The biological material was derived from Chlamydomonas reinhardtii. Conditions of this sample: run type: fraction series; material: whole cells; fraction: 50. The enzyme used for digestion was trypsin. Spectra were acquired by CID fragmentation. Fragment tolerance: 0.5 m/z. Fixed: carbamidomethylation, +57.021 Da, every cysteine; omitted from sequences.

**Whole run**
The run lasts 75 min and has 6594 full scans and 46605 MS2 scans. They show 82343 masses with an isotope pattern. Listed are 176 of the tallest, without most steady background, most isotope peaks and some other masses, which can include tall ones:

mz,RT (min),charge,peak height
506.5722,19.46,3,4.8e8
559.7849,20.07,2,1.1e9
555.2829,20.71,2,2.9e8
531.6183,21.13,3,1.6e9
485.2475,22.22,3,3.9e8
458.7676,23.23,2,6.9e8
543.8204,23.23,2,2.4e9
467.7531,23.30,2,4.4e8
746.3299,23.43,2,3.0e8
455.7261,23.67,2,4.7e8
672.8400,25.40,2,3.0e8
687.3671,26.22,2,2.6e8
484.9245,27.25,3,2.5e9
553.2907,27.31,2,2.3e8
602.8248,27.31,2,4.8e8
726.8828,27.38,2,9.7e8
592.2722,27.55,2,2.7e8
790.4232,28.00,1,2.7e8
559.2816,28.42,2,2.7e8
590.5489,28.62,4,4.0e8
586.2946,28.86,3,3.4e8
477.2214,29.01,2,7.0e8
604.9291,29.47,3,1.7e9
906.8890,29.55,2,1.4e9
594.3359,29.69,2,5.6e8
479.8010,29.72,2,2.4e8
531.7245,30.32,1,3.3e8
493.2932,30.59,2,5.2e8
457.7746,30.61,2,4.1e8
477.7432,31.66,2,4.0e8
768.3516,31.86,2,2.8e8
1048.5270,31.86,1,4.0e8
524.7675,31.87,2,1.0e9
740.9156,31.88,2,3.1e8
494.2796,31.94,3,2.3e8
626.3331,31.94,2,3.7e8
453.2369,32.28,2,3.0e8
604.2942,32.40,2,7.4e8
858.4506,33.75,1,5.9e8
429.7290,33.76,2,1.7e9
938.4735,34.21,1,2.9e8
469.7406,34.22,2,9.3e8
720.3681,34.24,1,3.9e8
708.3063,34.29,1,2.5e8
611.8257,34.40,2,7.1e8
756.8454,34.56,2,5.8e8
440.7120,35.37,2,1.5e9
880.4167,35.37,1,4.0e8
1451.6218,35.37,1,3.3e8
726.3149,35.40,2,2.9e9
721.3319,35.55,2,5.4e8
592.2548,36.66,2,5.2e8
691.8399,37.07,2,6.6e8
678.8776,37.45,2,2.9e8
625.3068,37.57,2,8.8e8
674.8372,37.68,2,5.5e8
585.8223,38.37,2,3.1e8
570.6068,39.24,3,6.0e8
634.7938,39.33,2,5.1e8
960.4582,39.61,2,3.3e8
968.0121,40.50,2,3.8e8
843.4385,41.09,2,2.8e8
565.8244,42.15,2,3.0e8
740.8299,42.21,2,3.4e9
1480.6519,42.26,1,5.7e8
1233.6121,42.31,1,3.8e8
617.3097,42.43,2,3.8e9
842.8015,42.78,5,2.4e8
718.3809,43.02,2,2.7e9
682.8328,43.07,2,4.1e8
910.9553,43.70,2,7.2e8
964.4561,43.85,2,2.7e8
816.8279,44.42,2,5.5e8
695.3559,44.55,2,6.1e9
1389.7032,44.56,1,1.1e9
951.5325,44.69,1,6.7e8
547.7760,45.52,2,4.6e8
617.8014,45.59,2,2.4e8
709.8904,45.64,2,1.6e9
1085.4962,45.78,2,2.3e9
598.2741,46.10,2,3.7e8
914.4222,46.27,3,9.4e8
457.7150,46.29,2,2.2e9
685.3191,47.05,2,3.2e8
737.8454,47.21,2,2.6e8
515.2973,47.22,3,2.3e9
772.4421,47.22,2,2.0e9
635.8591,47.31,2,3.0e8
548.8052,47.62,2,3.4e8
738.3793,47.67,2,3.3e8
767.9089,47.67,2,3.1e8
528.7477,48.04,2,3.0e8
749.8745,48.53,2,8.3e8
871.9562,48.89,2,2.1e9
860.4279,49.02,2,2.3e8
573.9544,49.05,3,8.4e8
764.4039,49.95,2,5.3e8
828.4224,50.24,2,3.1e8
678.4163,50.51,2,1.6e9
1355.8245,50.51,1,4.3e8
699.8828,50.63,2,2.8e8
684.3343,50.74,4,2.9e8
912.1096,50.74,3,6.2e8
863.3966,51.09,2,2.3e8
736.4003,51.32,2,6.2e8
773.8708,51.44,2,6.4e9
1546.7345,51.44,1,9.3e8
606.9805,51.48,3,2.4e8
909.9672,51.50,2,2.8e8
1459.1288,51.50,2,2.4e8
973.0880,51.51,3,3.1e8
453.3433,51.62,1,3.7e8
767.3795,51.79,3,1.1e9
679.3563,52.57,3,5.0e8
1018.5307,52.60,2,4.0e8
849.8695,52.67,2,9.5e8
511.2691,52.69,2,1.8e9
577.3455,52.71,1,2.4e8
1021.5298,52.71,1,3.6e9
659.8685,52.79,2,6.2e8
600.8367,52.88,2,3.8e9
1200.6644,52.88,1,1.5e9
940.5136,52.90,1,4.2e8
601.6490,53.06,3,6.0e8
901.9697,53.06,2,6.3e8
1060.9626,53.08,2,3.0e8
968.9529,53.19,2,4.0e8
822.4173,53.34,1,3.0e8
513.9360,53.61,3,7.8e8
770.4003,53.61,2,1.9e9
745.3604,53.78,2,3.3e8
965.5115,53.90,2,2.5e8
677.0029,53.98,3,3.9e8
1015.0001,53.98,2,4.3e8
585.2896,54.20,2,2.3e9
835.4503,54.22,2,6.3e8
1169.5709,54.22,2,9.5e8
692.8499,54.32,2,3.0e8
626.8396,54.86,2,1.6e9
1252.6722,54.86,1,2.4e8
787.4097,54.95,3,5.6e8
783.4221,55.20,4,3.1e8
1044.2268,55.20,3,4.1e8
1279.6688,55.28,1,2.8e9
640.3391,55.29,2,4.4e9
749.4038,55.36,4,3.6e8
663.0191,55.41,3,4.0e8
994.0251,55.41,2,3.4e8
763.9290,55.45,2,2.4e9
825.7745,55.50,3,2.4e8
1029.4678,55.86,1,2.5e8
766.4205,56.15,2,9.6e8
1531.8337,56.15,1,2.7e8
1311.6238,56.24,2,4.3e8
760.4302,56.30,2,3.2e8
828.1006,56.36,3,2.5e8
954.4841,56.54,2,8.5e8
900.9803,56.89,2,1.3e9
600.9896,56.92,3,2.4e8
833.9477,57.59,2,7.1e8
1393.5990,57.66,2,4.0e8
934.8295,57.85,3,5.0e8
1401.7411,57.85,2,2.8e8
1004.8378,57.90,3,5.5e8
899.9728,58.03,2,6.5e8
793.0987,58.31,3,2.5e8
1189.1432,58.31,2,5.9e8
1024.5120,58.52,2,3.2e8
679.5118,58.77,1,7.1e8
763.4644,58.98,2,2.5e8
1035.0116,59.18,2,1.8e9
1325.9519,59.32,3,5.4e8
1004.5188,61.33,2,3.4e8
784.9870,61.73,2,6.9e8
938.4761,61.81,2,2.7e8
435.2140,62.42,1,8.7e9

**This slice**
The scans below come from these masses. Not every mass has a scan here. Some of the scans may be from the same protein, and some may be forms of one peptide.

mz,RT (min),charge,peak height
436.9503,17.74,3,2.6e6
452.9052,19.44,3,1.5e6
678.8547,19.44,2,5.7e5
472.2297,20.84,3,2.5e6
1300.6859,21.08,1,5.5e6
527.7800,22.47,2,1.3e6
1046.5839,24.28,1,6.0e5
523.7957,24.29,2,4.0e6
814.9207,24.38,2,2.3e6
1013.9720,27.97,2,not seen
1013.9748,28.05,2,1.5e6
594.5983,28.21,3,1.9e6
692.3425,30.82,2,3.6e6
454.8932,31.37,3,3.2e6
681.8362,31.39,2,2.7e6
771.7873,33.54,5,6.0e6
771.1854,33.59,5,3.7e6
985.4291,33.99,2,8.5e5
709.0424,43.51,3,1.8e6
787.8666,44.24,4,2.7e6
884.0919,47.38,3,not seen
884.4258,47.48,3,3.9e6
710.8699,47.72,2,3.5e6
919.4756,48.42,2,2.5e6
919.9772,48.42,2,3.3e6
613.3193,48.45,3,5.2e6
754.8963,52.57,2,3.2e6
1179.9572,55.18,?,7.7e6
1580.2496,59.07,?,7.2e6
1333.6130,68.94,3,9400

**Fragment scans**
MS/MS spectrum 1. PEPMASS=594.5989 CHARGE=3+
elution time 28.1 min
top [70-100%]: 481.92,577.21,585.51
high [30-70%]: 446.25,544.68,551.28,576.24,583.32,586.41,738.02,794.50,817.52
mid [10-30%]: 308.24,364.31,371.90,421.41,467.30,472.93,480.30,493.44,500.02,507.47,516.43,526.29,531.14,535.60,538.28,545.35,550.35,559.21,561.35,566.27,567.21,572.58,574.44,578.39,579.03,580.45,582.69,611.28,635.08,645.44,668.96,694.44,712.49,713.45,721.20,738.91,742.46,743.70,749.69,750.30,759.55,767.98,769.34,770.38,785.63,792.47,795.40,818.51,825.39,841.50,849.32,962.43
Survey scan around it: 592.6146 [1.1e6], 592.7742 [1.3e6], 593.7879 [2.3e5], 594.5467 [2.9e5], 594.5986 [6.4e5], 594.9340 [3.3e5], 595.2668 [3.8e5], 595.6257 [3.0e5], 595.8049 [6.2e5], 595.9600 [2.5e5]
Assignment: GHISGCTGGWWHPSDK (0.99)
From: Uncharacterized protein (CHLRE_04g217750v5, A0A2K3DTD7)
What each peak is: y4 = 446.25, y5 +H = 583.32, y6 +W = 769.34, y9^2 +GGW = 535.60, y10^2 +T = 585.51, y12^2 +GC = 694.44, y13^2 +S = 738.02, y14^2 +I = 794.50, b3 +GHI = 308.24, b12^2 = 668.96

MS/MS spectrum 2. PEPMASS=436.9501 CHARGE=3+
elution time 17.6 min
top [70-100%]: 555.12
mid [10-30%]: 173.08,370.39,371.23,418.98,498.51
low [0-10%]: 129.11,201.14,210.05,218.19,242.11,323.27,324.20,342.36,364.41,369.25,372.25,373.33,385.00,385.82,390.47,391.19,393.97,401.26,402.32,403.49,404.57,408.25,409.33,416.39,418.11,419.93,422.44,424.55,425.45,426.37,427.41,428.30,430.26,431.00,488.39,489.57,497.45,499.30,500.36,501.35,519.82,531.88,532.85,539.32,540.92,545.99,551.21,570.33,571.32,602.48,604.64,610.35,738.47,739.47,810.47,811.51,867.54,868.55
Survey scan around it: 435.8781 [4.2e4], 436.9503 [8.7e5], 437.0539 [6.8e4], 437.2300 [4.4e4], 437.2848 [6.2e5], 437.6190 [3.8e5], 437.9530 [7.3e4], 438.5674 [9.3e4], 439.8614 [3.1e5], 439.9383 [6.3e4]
Assignment: TVIKPSLAKPVR (0.99)
From: Uncharacterized protein (CHLRE_04g217750v5, A0A2K3DTD7)
What each peak is: y3 +PVR = 371.23, y5 +AK = 570.33, y6^2 +L = 342.36, y7^2 +S = 385.82, y8 +P = 867.54, y9^2 +K = 498.51, y10^2 +I = 555.12, y11^2 +V = 604.64, b2 +TV = 201.14, b7 = 739.47, b7^2 = 370.39, b8 +A = 810.47, y8-H2O^2 = 425.45, a2 = 173.08, precursor-H2O^3 = 431.00, y3 M+1 = 372.25, y5 M+1 = 571.32, b8 M+1 = 811.51, y8 M+1 = 868.55

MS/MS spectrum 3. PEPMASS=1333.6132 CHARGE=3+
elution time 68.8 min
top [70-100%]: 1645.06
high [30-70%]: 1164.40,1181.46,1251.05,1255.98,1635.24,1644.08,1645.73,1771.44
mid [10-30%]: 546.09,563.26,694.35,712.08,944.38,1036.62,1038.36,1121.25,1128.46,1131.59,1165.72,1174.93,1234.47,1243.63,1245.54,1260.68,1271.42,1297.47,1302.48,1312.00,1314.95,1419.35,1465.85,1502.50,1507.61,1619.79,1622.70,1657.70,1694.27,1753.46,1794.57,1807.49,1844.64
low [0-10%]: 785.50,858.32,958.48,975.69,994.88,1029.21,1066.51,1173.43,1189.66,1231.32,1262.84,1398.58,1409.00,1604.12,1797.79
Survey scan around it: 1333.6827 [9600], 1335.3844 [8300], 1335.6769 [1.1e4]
Assignment: unidentified

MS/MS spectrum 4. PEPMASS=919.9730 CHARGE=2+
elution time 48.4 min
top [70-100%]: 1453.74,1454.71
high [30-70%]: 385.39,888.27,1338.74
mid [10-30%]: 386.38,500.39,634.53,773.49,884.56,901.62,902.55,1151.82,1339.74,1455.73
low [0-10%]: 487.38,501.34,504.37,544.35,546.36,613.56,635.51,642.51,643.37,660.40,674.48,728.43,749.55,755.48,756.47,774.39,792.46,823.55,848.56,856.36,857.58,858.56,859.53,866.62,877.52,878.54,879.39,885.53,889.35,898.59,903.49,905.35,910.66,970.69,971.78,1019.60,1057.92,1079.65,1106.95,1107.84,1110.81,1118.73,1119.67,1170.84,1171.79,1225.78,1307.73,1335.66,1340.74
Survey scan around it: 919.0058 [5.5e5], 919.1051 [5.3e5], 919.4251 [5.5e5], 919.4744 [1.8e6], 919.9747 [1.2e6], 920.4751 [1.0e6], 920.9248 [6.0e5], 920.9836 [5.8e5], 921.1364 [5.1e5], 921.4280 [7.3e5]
Assignment: VVWVEEPDRLDDPLR at M+1 (0.30); alternatively something else (0.70)
From: Uncharacterized protein (CHLRE_04g217750v5, A0A2K3DTD7), if the peptide is right
What each peak is: y4 = 500.39, y6 +LD = 728.43, y7 +R = 884.56, y10 +EPD = 1225.78, b11 = 1338.74, y7-H2O = 866.62, y9-NH3 = 1079.65, y3 or b3 = 385.39, y12 or b12 = 1453.74, precursor-H2O^2 = 910.66, y4 M+1 = 501.34, y7 M+1 = 885.53, b11 M+1 = 1339.74

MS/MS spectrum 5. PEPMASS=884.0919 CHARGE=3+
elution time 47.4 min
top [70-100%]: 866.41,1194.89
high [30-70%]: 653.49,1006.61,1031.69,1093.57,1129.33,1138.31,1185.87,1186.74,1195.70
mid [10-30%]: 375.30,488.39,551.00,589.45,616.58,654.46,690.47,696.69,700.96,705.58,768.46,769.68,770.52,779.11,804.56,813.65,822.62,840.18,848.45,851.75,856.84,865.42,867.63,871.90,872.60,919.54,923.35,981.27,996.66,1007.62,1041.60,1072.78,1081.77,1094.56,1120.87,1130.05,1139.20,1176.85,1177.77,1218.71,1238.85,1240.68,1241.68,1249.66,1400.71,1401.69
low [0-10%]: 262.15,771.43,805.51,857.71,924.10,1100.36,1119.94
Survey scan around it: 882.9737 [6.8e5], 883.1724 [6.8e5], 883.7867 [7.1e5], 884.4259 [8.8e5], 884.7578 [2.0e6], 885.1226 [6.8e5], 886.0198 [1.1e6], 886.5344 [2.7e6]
Assignment: NAHQPGTEITSLCFSSDNTTLISR at M+1 (0.98)
From: Uncharacterized protein (CHLRE_04g217750v5, A0A2K3DTD7)
What each peak is: y2 +SR = 262.15, y3 +I = 375.30, y4 +L = 488.39, y5 +T = 589.45, y6 +T = 690.47, y7 +N = 804.56, y8 +D = 919.54, y9 +S = 1006.61, y10 +S = 1093.57, y11 +F = 1240.68, y12 +C = 1400.71, y12^2 = 700.96, y15^2 +TSL = 851.75, y20^2 = 1100.36, b12 = 1249.66, b13^2 +C = 705.58, b14^2 +F = 779.11, b15^2 +S = 822.62, b17^2 +SD = 923.35, b20^2 +NTT = 1081.77, b21^2 +L = 1138.31, b22^2 +I = 1194.89, b12-H2O^2 = 616.58, b15-H2O^2 = 813.65, b21-H2O^2 = 1129.33, b22-H2O^2 = 1185.87, y7 M+1 = 805.51, y9 M+1 = 1007.62, y10 M+1 = 1094.56, y11 M+1 = 1241.68, y12 M+1 = 1401.69

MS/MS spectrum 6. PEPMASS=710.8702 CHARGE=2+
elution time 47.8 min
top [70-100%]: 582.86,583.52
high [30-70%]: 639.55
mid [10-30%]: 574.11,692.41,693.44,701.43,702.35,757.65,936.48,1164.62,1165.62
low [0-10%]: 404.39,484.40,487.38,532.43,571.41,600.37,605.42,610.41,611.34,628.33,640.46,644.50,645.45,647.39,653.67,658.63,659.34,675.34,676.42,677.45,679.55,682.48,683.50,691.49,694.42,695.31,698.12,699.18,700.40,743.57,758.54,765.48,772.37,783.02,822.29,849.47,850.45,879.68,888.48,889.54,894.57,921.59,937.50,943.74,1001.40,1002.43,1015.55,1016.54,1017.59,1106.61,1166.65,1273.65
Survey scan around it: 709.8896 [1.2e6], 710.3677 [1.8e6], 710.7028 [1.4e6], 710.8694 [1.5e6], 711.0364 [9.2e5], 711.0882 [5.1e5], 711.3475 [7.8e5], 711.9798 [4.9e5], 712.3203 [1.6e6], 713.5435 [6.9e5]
Assignment: AALPMSFGLQEQK at M+1 (0.99)
From: Uncharacterized protein (CHLRE_04g217750v5, A0A2K3DTD7)
What each peak is: y4 = 532.43, y5 +L = 645.45, y6 +G = 702.35, y7 +F = 849.47, y8 +S = 936.48, y10 +PM = 1164.62, y10^2 = 582.86, y11^2 +L = 639.55, b5 = 484.40, b6 +S = 571.41, b9 +FGL = 888.48, b10 +Q = 1016.54, b12 +EQ = 1273.65, y5-NH3 = 628.33, precursor-H2O^2 = 701.43, y7 M+1 = 850.45, b9 M+1 = 889.54, y8 M+1 = 937.50, b10 M+1 = 1017.59, y10 M+1 = 1165.62

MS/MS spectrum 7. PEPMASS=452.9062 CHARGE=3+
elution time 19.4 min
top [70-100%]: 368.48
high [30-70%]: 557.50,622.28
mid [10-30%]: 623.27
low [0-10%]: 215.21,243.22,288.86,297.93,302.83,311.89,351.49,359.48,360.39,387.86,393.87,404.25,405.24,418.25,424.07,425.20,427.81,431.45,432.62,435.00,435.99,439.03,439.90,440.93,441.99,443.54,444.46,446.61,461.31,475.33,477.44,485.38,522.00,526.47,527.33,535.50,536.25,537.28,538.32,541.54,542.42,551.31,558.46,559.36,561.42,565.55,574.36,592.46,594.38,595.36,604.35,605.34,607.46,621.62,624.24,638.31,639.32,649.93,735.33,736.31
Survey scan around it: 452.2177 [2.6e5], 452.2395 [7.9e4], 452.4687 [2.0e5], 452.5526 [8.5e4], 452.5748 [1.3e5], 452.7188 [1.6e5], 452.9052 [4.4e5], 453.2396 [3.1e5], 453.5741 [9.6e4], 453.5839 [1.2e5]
Assignment: VHGGLSAPYAQTR (0.99)
From: Uncharacterized protein (CHLRE_04g217750v5, A0A2K3DTD7)
What each peak is: y3 +QTR = 404.25, y4 +A = 475.33, y5 +Y = 638.31, y6 +P = 735.33, y6^2 = 368.48, b6 = 551.31, b7 +A = 622.28, b9^2 +PY = 441.99, b7 M+1 = 623.27, y5 M+1 = 639.32, y6 M+1 = 736.31

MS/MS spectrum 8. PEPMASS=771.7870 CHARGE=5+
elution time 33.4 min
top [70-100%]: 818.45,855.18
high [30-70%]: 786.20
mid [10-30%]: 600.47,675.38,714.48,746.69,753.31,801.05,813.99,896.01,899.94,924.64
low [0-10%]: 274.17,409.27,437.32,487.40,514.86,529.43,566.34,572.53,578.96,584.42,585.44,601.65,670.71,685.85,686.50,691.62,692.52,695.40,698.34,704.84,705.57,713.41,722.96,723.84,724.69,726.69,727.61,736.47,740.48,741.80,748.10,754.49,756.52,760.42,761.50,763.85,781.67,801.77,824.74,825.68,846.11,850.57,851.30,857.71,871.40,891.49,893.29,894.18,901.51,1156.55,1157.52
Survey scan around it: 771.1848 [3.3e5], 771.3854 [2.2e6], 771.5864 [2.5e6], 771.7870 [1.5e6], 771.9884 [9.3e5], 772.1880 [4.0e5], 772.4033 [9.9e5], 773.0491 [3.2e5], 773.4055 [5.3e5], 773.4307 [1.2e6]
Assignment: TGDYFEASERPGAASGSGGPGVGPPRPPAQQGPPRPPPR at M+3 (0.90)
From: Uncharacterized protein (CHLRE_04g217750v5, A0A2K3DTD7)
What each peak is: y22^3 = 723.84, y25^3 +SGS = 801.05, b3 +TGD = 274.17, b4 +Y = 437.32, b5 +F = 584.42, b6 +E = 713.41, b8 +AS = 871.40, b10 +ER = 1156.55, b5-H2O = 566.34, b6-H2O = 695.40, y15^2 or y26^3 = 824.74, b5 M+1 = 585.44, b10 M+1 = 1157.52

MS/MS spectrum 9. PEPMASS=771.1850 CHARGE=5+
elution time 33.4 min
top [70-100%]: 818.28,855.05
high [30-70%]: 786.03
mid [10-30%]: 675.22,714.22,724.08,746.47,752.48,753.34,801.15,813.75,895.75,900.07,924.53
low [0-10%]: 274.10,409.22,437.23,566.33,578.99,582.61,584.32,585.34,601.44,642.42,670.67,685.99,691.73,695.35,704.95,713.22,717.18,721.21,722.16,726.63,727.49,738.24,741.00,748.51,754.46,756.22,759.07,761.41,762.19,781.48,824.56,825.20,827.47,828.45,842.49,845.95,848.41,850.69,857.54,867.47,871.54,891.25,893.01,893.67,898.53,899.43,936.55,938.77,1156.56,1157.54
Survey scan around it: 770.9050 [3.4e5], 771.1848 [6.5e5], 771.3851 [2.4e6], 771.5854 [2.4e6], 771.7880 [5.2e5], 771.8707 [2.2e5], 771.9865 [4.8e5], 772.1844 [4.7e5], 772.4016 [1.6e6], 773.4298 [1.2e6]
Assignment: TGDYFEASERPGAASGSGGPGVGPPRPPAQQGPPRPPPR (0.98)
From: Uncharacterized protein (CHLRE_04g217750v5, A0A2K3DTD7)
What each peak is: y22^3 = 724.08, y25^3 +SGS = 801.15, b3 +TGD = 274.10, b4 +Y = 437.23, b5 +F = 584.32, b6 +E = 713.22, b8 +AS = 871.54, b10 +ER = 1156.56, b19^2 = 899.43, b5-H2O = 566.33, b6-H2O = 695.35, b5 M+1 = 585.34, b10 M+1 = 1157.54

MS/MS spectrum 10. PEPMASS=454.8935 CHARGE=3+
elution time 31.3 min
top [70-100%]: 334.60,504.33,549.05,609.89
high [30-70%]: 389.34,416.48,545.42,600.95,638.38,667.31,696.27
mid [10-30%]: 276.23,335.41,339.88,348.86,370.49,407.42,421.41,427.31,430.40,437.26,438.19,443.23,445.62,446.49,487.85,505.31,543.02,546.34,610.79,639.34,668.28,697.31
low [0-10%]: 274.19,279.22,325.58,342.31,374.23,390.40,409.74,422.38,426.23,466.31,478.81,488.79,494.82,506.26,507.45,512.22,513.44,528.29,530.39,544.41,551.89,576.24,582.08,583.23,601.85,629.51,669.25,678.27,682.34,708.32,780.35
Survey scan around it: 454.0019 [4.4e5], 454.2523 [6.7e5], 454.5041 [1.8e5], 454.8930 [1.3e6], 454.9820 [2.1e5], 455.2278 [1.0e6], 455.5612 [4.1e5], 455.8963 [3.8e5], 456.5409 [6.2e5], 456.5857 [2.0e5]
Assignment: SGETHALYDLTR (0.99)
From: Uncharacterized protein (CHLRE_04g217750v5, A0A2K3DTD7)
What each peak is: y2 +TR = 276.23, y3 +L = 389.34, y4 +D = 504.33, y5 +Y = 667.31, y8^2 +HAL = 494.82, y9^2 +T = 545.42, y10^2 +E = 609.89, y11^2 +G = 638.38, b3 +SGE = 274.19, b5 +TH = 512.22, b6 +A = 583.23, b7 +L = 696.27, b7^2 = 348.86, b8^2 +Y = 430.40, b9^2 +D = 487.85, b10^2 +L = 544.41, b7-H2O^2 = 339.88, b8-H2O^2 = 421.41, y3 M+1 = 390.40, y4 M+1 = 505.31, y5 M+1 = 668.28, b7 M+1 = 697.31

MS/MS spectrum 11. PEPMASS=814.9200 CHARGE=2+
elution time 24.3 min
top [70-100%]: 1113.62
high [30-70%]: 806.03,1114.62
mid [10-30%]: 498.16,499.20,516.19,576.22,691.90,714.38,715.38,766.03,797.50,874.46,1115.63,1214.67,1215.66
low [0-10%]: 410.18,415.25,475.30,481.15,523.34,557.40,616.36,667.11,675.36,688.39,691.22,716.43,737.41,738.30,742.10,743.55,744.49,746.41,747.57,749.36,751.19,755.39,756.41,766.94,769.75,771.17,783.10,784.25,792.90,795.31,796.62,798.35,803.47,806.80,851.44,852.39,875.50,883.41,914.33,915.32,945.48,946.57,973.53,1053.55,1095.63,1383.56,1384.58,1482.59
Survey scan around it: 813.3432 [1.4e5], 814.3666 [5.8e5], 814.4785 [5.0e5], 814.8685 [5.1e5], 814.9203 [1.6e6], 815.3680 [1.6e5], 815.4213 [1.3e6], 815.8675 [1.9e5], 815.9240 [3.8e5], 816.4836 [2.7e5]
Assignment: AASNATPAAGAAVTATAGR (0.99)
From: FAM192A/Fyv6 N-terminal domain-containing protein (CHLRE_11g477250v5, A0A2K3D8G3)
What each peak is: y5 = 475.30, y6 +T = 576.22, y7 +V = 675.36, y8 +A = 746.41, y10 +GA = 874.46, y11 +A = 945.48, y13 +PA = 1113.62, y13^2 = 557.40, y14 +T = 1214.67, b5 = 415.25, b6 +T = 516.19, b9 +PAA = 755.39, b11 +GA = 883.41, b13 +AV = 1053.55, y13-H2O = 1095.63, b6-H2O = 498.16, b9-H2O = 737.41, b10-NH3 = 795.31, precursor-H2O^2 = 806.03, y8 M+1 = 747.57, b9 M+1 = 756.41, y10 M+1 = 875.50, y11 M+1 = 946.57, y13 M+1 = 1114.62, y14 M+1 = 1215.66

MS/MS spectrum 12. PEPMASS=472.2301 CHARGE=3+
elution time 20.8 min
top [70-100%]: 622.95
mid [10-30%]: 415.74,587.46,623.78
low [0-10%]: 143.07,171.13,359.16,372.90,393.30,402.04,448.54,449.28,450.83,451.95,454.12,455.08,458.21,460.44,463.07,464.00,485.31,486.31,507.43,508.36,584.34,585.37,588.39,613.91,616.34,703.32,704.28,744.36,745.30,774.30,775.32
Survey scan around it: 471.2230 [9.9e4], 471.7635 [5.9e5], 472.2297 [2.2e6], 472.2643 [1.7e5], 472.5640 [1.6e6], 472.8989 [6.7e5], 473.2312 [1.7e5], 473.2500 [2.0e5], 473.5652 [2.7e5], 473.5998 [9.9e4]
Assignment: AVACLDVEHSGTR (0.90)
From: Uncharacterized protein (CHLRE_04g217750v5, A0A2K3DTD7)
What each peak is: y8^2 = 450.83, y9^2 +L = 507.43, y10^2 +C = 587.46, y11^2 +A = 622.95, y11^3 = 415.74, b2 +AV = 171.13, a2 = 143.07

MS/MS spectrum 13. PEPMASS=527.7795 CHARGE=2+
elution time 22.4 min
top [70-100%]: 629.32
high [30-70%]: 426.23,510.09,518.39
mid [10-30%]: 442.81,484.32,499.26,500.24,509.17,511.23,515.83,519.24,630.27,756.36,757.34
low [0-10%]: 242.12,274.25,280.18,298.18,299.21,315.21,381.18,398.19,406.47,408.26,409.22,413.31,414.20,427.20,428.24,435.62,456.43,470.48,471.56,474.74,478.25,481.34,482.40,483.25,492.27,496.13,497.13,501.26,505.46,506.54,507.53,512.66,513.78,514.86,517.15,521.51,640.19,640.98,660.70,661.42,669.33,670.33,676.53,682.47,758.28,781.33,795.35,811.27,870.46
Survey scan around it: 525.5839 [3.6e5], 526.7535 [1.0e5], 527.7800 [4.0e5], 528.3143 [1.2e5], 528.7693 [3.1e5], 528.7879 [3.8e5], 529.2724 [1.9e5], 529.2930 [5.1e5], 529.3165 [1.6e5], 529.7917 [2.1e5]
Assignment: SPLQPEEVR (0.99)
From: VWFA domain-containing protein (CHLRE_17g697334v5, A0A2K3CNN5)
What each peak is: y2 +VR = 274.25, y5 +PEE = 629.32, y6 +Q = 757.34, y7 +L = 870.46, y8^2 +P = 484.32, b3 +SPL = 298.18, b4 +Q = 426.23, b7 +PEE = 781.33, b3-H2O = 280.18, b4-H2O = 408.26, b4-NH3 = 409.22, a4 = 398.19, precursor-H2O^2 = 518.39, b4 M+1 = 427.20, y5 M+1 = 630.27, y6 M+1 = 758.28

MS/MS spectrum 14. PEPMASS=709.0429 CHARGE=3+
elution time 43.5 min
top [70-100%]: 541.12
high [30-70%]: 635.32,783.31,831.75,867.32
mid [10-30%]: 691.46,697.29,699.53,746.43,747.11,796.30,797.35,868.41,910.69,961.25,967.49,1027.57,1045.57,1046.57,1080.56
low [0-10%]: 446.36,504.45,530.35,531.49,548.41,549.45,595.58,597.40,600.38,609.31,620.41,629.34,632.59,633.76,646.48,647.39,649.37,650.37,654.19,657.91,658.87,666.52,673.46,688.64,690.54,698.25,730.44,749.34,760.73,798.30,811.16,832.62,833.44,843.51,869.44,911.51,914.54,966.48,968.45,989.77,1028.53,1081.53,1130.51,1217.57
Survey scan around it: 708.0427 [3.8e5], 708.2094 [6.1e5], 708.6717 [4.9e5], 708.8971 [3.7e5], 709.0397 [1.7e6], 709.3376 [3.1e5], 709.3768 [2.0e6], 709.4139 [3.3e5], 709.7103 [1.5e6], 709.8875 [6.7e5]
Assignment: FGTSAAVAQVLPPTHQMIEK (0.99)
From: Uncharacterized protein (CHLRE_04g217750v5, A0A2K3DTD7)
What each peak is: y9 = 1080.56, y9^2 = 541.12, y10^2 +L = 597.40, y13^2 +AQV = 746.43, y14^2 +V = 796.30, y15^2 +A = 831.75, y16^2 +A = 867.32, y17^2 +S = 910.69, y18^2 +T = 961.25, y19^2 +G = 989.77, b9 = 833.44, b11 +VL = 1045.57, b13^2 +PP = 620.41, y8-NH3 = 966.48, b11-H2O = 1027.57, b11-H2O M+1 = 1028.53, b11 M+1 = 1046.57, y9 M+1 = 1081.53

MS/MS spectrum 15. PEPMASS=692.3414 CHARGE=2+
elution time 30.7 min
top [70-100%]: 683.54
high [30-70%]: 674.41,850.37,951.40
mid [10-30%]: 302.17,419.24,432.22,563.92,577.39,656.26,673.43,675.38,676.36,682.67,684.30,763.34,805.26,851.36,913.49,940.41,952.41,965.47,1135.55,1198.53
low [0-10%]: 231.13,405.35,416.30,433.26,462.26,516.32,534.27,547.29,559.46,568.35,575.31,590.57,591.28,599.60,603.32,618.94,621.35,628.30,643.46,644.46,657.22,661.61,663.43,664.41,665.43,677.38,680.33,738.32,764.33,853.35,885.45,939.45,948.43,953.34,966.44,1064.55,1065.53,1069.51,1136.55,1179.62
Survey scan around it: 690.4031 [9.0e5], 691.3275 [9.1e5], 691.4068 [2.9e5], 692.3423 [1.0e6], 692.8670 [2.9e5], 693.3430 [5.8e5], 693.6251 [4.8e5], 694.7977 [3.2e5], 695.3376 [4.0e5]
Assignment: FTALTSSEDGTVR (0.99)
From: Uncharacterized protein (CHLRE_04g217750v5, A0A2K3DTD7)
What each peak is: y4 = 432.22, y5 +D = 547.29, y6 +E = 676.36, y7 +S = 763.34, y8 +S = 850.37, y9 +T = 951.40, y10 +L = 1064.55, y11 +A = 1135.55, y11^2 = 568.35, y12^2 +T = 618.94, b4 = 433.26, b5 +T = 534.27, b6 +S = 621.35, b9 +SED = 952.41, b2-H2O = 231.13, b3-H2O = 302.17, b5-H2O = 516.32, b6-H2O = 603.32, a4 = 405.35, a7 = 680.33, precursor-H2O^2 = 683.54, y6 M+1 = 677.38, y7 M+1 = 764.33, y8 M+1 = 851.36, b9 M+1 = 953.34, y10 M+1 = 1065.53, y11 M+1 = 1136.55

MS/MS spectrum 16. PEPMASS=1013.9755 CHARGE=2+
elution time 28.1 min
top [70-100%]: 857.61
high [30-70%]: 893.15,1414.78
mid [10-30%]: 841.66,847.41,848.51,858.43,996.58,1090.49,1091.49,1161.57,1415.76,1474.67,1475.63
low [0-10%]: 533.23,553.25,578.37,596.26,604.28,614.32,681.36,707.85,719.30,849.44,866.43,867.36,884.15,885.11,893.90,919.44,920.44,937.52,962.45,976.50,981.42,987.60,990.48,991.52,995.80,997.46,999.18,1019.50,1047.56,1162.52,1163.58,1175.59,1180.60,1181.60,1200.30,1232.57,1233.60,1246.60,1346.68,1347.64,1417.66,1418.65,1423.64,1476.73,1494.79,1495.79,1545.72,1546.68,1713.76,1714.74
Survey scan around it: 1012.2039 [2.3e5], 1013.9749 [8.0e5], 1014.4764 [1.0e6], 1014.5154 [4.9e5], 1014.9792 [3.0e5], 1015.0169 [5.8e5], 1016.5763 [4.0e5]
Assignment: EIAPAAGANAAAGDGADAGTEAR (0.99)
From: BTB domain-containing protein (CHLRE_14g614500v5, A0A2K3CXK9)
What each peak is: y5 = 533.23, y6 +A = 604.28, y7 +D = 719.30, y9 +GA = 847.41, y10 +D = 962.45, y11 +G = 1019.50, y12 +A = 1090.49, y13 +A = 1161.57, y14 +A = 1232.57, y15 +N = 1346.68, y16 +A = 1417.66, y17 +G = 1474.67, y18 +A = 1545.72, y20 +PA = 1713.76, y20^2 = 857.61, y21^2 +A = 893.15, b6 = 553.25, b8 +GA = 681.36, b10 +NA = 866.43, b11 +A = 937.52, b14 +AGD = 1180.60, b17 +GAD = 1423.64, b18 +A = 1494.79, b11-H2O = 919.44, b12-H2O = 990.48, b12-NH3 = 991.52, b13-H2O = 1047.56, b10-H2O or y20-H2O^2 = 848.51, y12 M+1 = 1091.49, y13 M+1 = 1162.52, b14 M+1 = 1181.60, y14 M+1 = 1233.60, y15 M+1 = 1347.64, y16 M+1 = 1418.65, y17 M+1 = 1475.63, b18 M+1 = 1495.79, y18 M+1 = 1546.68

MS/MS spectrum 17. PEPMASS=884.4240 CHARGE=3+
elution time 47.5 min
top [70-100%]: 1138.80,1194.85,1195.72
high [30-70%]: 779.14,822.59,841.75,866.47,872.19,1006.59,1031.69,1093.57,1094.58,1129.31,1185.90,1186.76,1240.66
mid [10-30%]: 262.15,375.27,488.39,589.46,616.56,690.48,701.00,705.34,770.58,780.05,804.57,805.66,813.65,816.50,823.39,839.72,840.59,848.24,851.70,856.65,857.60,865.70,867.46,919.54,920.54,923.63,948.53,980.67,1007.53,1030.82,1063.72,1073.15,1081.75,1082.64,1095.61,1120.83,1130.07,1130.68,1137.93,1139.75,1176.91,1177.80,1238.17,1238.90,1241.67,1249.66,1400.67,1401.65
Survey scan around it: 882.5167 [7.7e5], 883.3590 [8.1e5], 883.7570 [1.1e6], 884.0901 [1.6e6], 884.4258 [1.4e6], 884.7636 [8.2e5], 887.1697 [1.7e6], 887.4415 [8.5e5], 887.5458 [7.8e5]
Assignment: NAHQPGTEITSLCFSSDNTTLISR at M+2 (0.98)
From: Uncharacterized protein (CHLRE_04g217750v5, A0A2K3DTD7)
What each peak is: y2 +SR = 262.15, y3 +I = 375.27, y4 +L = 488.39, y5 +T = 589.46, y6 +T = 690.48, y7 +N = 804.57, y8 +D = 919.54, y9 +S = 1006.59, y10 +S = 1093.57, y11 +F = 1240.66, y12 +C = 1400.67, y12^2 = 701.00, y15^2 +TSL = 851.70, b9 = 948.53, b12 +TSL = 1249.66, b13^2 +C = 705.34, b14^2 +F = 779.14, b15^2 +S = 822.59, b17^2 +SD = 923.63, b18^2 +N = 980.67, b20^2 +TT = 1081.75, b21^2 +L = 1137.93, b22^2 +I = 1194.85, b23^2 +S = 1238.17, b12-H2O^2 = 616.56, b15-H2O^2 = 813.65, y7 M+1 = 805.66, y9 M+1 = 1007.53, y10 M+1 = 1094.58, y11 M+1 = 1241.67, y12 M+1 = 1401.65

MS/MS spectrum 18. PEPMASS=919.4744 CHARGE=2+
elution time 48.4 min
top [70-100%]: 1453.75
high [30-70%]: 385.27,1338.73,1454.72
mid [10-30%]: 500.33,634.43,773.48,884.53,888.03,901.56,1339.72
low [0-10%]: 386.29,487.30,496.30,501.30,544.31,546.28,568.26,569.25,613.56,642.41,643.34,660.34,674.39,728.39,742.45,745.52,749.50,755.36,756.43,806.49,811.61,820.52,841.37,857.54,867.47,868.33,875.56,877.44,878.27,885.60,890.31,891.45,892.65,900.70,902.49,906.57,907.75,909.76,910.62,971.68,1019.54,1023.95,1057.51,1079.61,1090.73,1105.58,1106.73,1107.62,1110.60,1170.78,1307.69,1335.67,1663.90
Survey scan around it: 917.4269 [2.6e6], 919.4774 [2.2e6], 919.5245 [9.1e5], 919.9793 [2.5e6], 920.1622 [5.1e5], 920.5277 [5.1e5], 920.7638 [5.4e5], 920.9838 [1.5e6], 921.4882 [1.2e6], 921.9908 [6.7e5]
Assignment: VVWVEEPDRLDDPLR (0.99)
From: Uncharacterized protein (CHLRE_04g217750v5, A0A2K3DTD7)
What each peak is: y4 = 500.33, y6 +LD = 728.39, y7 +R = 884.53, y12 = 1453.75, y13^2 +W = 820.52, b6 = 742.45, b9 +PDR = 1110.60, b11 +LD = 1338.73, b14 +DPL = 1663.90, y7-NH3 = 867.47, y9-NH3 = 1079.61, y3 or b3 = 385.27, y4 M+1 = 501.30, y7 M+1 = 885.60, b11 M+1 = 1339.72, y12 M+1 = 1454.72

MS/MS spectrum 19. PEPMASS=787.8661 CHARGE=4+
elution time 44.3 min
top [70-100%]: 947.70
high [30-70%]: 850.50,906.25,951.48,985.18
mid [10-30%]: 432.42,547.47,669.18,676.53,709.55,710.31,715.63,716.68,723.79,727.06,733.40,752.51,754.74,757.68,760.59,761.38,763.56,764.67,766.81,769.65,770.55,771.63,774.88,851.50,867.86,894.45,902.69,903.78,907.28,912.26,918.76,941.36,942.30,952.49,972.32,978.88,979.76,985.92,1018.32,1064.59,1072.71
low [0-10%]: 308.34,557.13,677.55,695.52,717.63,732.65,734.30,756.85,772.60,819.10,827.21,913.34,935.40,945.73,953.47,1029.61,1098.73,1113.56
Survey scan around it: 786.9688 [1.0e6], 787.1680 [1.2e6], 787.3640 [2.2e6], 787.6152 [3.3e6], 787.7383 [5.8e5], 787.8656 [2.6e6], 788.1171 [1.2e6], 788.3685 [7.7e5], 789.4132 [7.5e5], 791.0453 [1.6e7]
Assignment: GHISGCTGGWWHPSDKFTALTSSEDGTVR at M+2 (0.99)
From: Uncharacterized protein (CHLRE_04g217750v5, A0A2K3DTD7)
What each peak is: y4 = 432.42, y5 +D = 547.47, y6 +E = 676.53, y7 +S = 763.56, y8 +S = 850.50, y9 +T = 951.48, y10 +L = 1064.59, y14^2 = 756.85, y17^2 +PSD = 906.25, y27^3 = 985.18, b3 +GHI = 308.34, b12^2 = 669.18, b20^2 = 1098.73, y6 M+1 = 677.55, y7 M+1 = 764.67, y8 M+1 = 851.50, y9 M+1 = 952.49

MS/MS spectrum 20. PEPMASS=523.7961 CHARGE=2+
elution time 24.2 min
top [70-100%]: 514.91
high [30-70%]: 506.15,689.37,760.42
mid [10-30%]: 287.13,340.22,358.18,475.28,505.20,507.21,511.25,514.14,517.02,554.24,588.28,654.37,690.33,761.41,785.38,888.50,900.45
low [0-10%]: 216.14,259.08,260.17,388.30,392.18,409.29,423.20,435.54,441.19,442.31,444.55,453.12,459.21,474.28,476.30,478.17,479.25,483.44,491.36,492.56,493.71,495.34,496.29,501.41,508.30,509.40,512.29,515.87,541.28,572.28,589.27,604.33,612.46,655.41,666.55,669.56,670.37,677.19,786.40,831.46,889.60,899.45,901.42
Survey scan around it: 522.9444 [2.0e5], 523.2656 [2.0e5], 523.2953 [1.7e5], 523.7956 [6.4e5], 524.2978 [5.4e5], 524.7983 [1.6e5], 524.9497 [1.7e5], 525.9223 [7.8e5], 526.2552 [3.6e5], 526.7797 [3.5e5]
Assignment: TGGAATLSQLK (0.99)
From: Uncharacterized protein (CHLRE_04g217750v5, A0A2K3DTD7)
What each peak is: y2 +LK = 260.17, y3 +Q = 388.30, y4 +S = 475.28, y5 +L = 588.28, y6 +T = 689.37, y7 +A = 760.42, y8 +A = 831.46, y9 +G = 888.50, b3 +TGG = 216.14, b4 +A = 287.13, b5 +A = 358.18, b6 +T = 459.21, b7 +L = 572.28, b10 +SQL = 900.45, b5-H2O = 340.22, b6-H2O = 441.19, b7-H2O = 554.24, a4 = 259.08, precursor-H2O^2 = 514.91, y4 M+1 = 476.30, y5 M+1 = 589.27, y6 M+1 = 690.33, y7 M+1 = 761.41, y9 M+1 = 889.60, b10 M+1 = 901.42

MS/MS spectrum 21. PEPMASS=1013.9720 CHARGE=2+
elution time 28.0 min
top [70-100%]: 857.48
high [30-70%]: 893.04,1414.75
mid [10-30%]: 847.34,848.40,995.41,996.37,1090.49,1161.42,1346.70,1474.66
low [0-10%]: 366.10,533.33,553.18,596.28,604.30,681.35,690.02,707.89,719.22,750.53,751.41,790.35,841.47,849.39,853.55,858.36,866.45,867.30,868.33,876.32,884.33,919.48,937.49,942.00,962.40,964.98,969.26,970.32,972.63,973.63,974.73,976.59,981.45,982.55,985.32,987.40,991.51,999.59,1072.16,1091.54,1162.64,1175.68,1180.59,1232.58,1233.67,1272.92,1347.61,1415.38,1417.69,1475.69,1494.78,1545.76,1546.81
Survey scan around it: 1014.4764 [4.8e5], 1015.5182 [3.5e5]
Same precursor as scan 16 and at about the same time. The peaks in common include that scan's y13, y14, y15, y16, y17, y18, y20^2 and y21^2.
Assignment: EIAPAAGANAAAGDGADAGTEAR (0.99)
From: BTB domain-containing protein (CHLRE_14g614500v5, A0A2K3CXK9)
What each peak is: y5 = 533.33, y6 +A = 604.30, y7 +D = 719.22, y8 +A = 790.35, y9 +G = 847.34, y10 +D = 962.40, y12 +AG = 1090.49, y13 +A = 1161.42, y14 +A = 1232.58, y15 +N = 1346.70, y16 +A = 1417.69, y17 +G = 1474.66, y18 +A = 1545.76, y20^2 +PA = 857.48, y21^2 +A = 893.04, b6 = 553.18, b8 +GA = 681.35, b10 +NA = 866.45, b11 +A = 937.49, b14 +AGD = 1180.59, b18 = 1494.78, b10-H2O = 848.40, b11-H2O = 919.48, b12-NH3 = 991.51, y12 M+1 = 1091.54, y14 M+1 = 1233.67, y15 M+1 = 1347.61, y17 M+1 = 1475.69, y18 M+1 = 1546.81

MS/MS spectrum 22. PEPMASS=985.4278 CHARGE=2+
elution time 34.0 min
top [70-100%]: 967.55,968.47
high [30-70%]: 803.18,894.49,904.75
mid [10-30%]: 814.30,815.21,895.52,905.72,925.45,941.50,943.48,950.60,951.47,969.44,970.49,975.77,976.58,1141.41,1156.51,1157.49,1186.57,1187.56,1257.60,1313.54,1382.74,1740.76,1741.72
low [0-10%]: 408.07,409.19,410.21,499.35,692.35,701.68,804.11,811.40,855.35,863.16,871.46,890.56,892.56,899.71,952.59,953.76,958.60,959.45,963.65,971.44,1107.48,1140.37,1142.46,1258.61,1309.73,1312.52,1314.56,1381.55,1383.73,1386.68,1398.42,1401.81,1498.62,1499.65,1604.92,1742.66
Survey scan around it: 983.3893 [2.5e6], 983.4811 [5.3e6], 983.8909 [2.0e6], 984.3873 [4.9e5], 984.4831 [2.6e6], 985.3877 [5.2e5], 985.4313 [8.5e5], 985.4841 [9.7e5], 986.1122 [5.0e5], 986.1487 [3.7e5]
Assignment: TGDYFEASERPGAASGSGGPG (0.90)
From: Uncharacterized protein (CHLRE_04g217750v5, A0A2K3DTD7)
What each peak is: y11 = 814.30, y12 +R = 970.49, y14 +SE = 1186.57, y15 +A = 1257.60, y16 +E = 1386.68, b8 = 871.46, b10 +ER = 1156.51, b13 +PGA = 1381.55, b18 = 1740.76, a4 = 409.19, precursor-H2O^2 = 976.58, y11 M+1 = 815.21, y12 M+1 = 971.44, b10 M+1 = 1157.49, y14 M+1 = 1187.56, y15 M+1 = 1258.61, b18 M+1 = 1741.72

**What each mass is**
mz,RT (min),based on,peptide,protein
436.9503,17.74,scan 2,TVIKPSLAKPVR,Uncharacterized protein (A0A2K3DTD7)
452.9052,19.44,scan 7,VHGGLSAPYAQTR,Uncharacterized protein (A0A2K3DTD7)
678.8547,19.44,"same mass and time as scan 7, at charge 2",VHGGLSAPYAQTR,Uncharacterized protein (A0A2K3DTD7)
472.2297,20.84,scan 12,AVACLDVEHSGTR,Uncharacterized protein (A0A2K3DTD7)
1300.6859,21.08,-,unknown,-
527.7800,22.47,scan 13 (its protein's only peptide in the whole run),SPLQPEEVR,VWFA domain-containing protein (A0A2K3CNN5) (rests on one peptide)
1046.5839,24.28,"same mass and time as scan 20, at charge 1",TGGAATLSQLK,Uncharacterized protein (A0A2K3DTD7)
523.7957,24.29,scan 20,TGGAATLSQLK,Uncharacterized protein (A0A2K3DTD7)
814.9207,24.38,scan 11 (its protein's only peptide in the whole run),AASNATPAAGAAVTATAGR,FAM192A/Fyv6 N-terminal domain-containing protein (A0A2K3D8G3) (rests on one peptide)
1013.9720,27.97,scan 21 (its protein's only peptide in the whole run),EIAPAAGANAAAGDGADAGTEAR,BTB domain-containing protein (A0A2K3CXK9) (rests on one peptide)
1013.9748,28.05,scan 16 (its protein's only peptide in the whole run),EIAPAAGANAAAGDGADAGTEAR,BTB domain-containing protein (A0A2K3CXK9) (rests on one peptide)
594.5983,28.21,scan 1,GHISGCTGGWWHPSDK,Uncharacterized protein (A0A2K3DTD7)
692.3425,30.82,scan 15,FTALTSSEDGTVR,Uncharacterized protein (A0A2K3DTD7)
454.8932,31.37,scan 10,SGETHALYDLTR,Uncharacterized protein (A0A2K3DTD7)
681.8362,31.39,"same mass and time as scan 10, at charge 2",SGETHALYDLTR,Uncharacterized protein (A0A2K3DTD7)
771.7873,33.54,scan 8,TGDYFEASERPGAASGSGGPGVGPPRPPAQQGPPRPPPR at M+3,Uncharacterized protein (A0A2K3DTD7)
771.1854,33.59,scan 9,TGDYFEASERPGAASGSGGPGVGPPRPPAQQGPPRPPPR,Uncharacterized protein (A0A2K3DTD7)
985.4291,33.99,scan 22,TGDYFEASERPGAASGSGGPG,Uncharacterized protein (A0A2K3DTD7)
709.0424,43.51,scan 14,FGTSAAVAQVLPPTHQMIEK,Uncharacterized protein (A0A2K3DTD7)
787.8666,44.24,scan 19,GHISGCTGGWWHPSDKFTALTSSEDGTVR at M+2,Uncharacterized protein (A0A2K3DTD7)
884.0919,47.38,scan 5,NAHQPGTEITSLCFSSDNTTLISR at M+1,Uncharacterized protein (A0A2K3DTD7)
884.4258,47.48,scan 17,NAHQPGTEITSLCFSSDNTTLISR at M+2,Uncharacterized protein (A0A2K3DTD7)
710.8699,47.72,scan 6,AALPMSFGLQEQK at M+1,Uncharacterized protein (A0A2K3DTD7)
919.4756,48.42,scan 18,VVWVEEPDRLDDPLR,Uncharacterized protein (A0A2K3DTD7)
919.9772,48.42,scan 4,VVWVEEPDRLDDPLR at M+1 (only a guess),"Uncharacterized protein (A0A2K3DTD7), if the peptide is right"
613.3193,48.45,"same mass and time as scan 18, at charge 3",VVWVEEPDRLDDPLR,Uncharacterized protein (A0A2K3DTD7)
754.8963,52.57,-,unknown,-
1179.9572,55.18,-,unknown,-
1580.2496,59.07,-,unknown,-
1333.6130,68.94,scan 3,unknown,-

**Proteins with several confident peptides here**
- Scans 1, 2, 5, 6, 7, 8, 9, 10, 12, 14, 15, 17, 18, 19, 20 and 22: 14 peptides of Uncharacterized protein (CHLRE_04g217750v5, A0A2K3DTD7). These scans cover residues 20-30, 41-79, 131-158, 311-323, 408-436, 447-458, 491-510, 525-548, 568-580 and 652-663 of its 805 residues. Scan 4 may belong here too.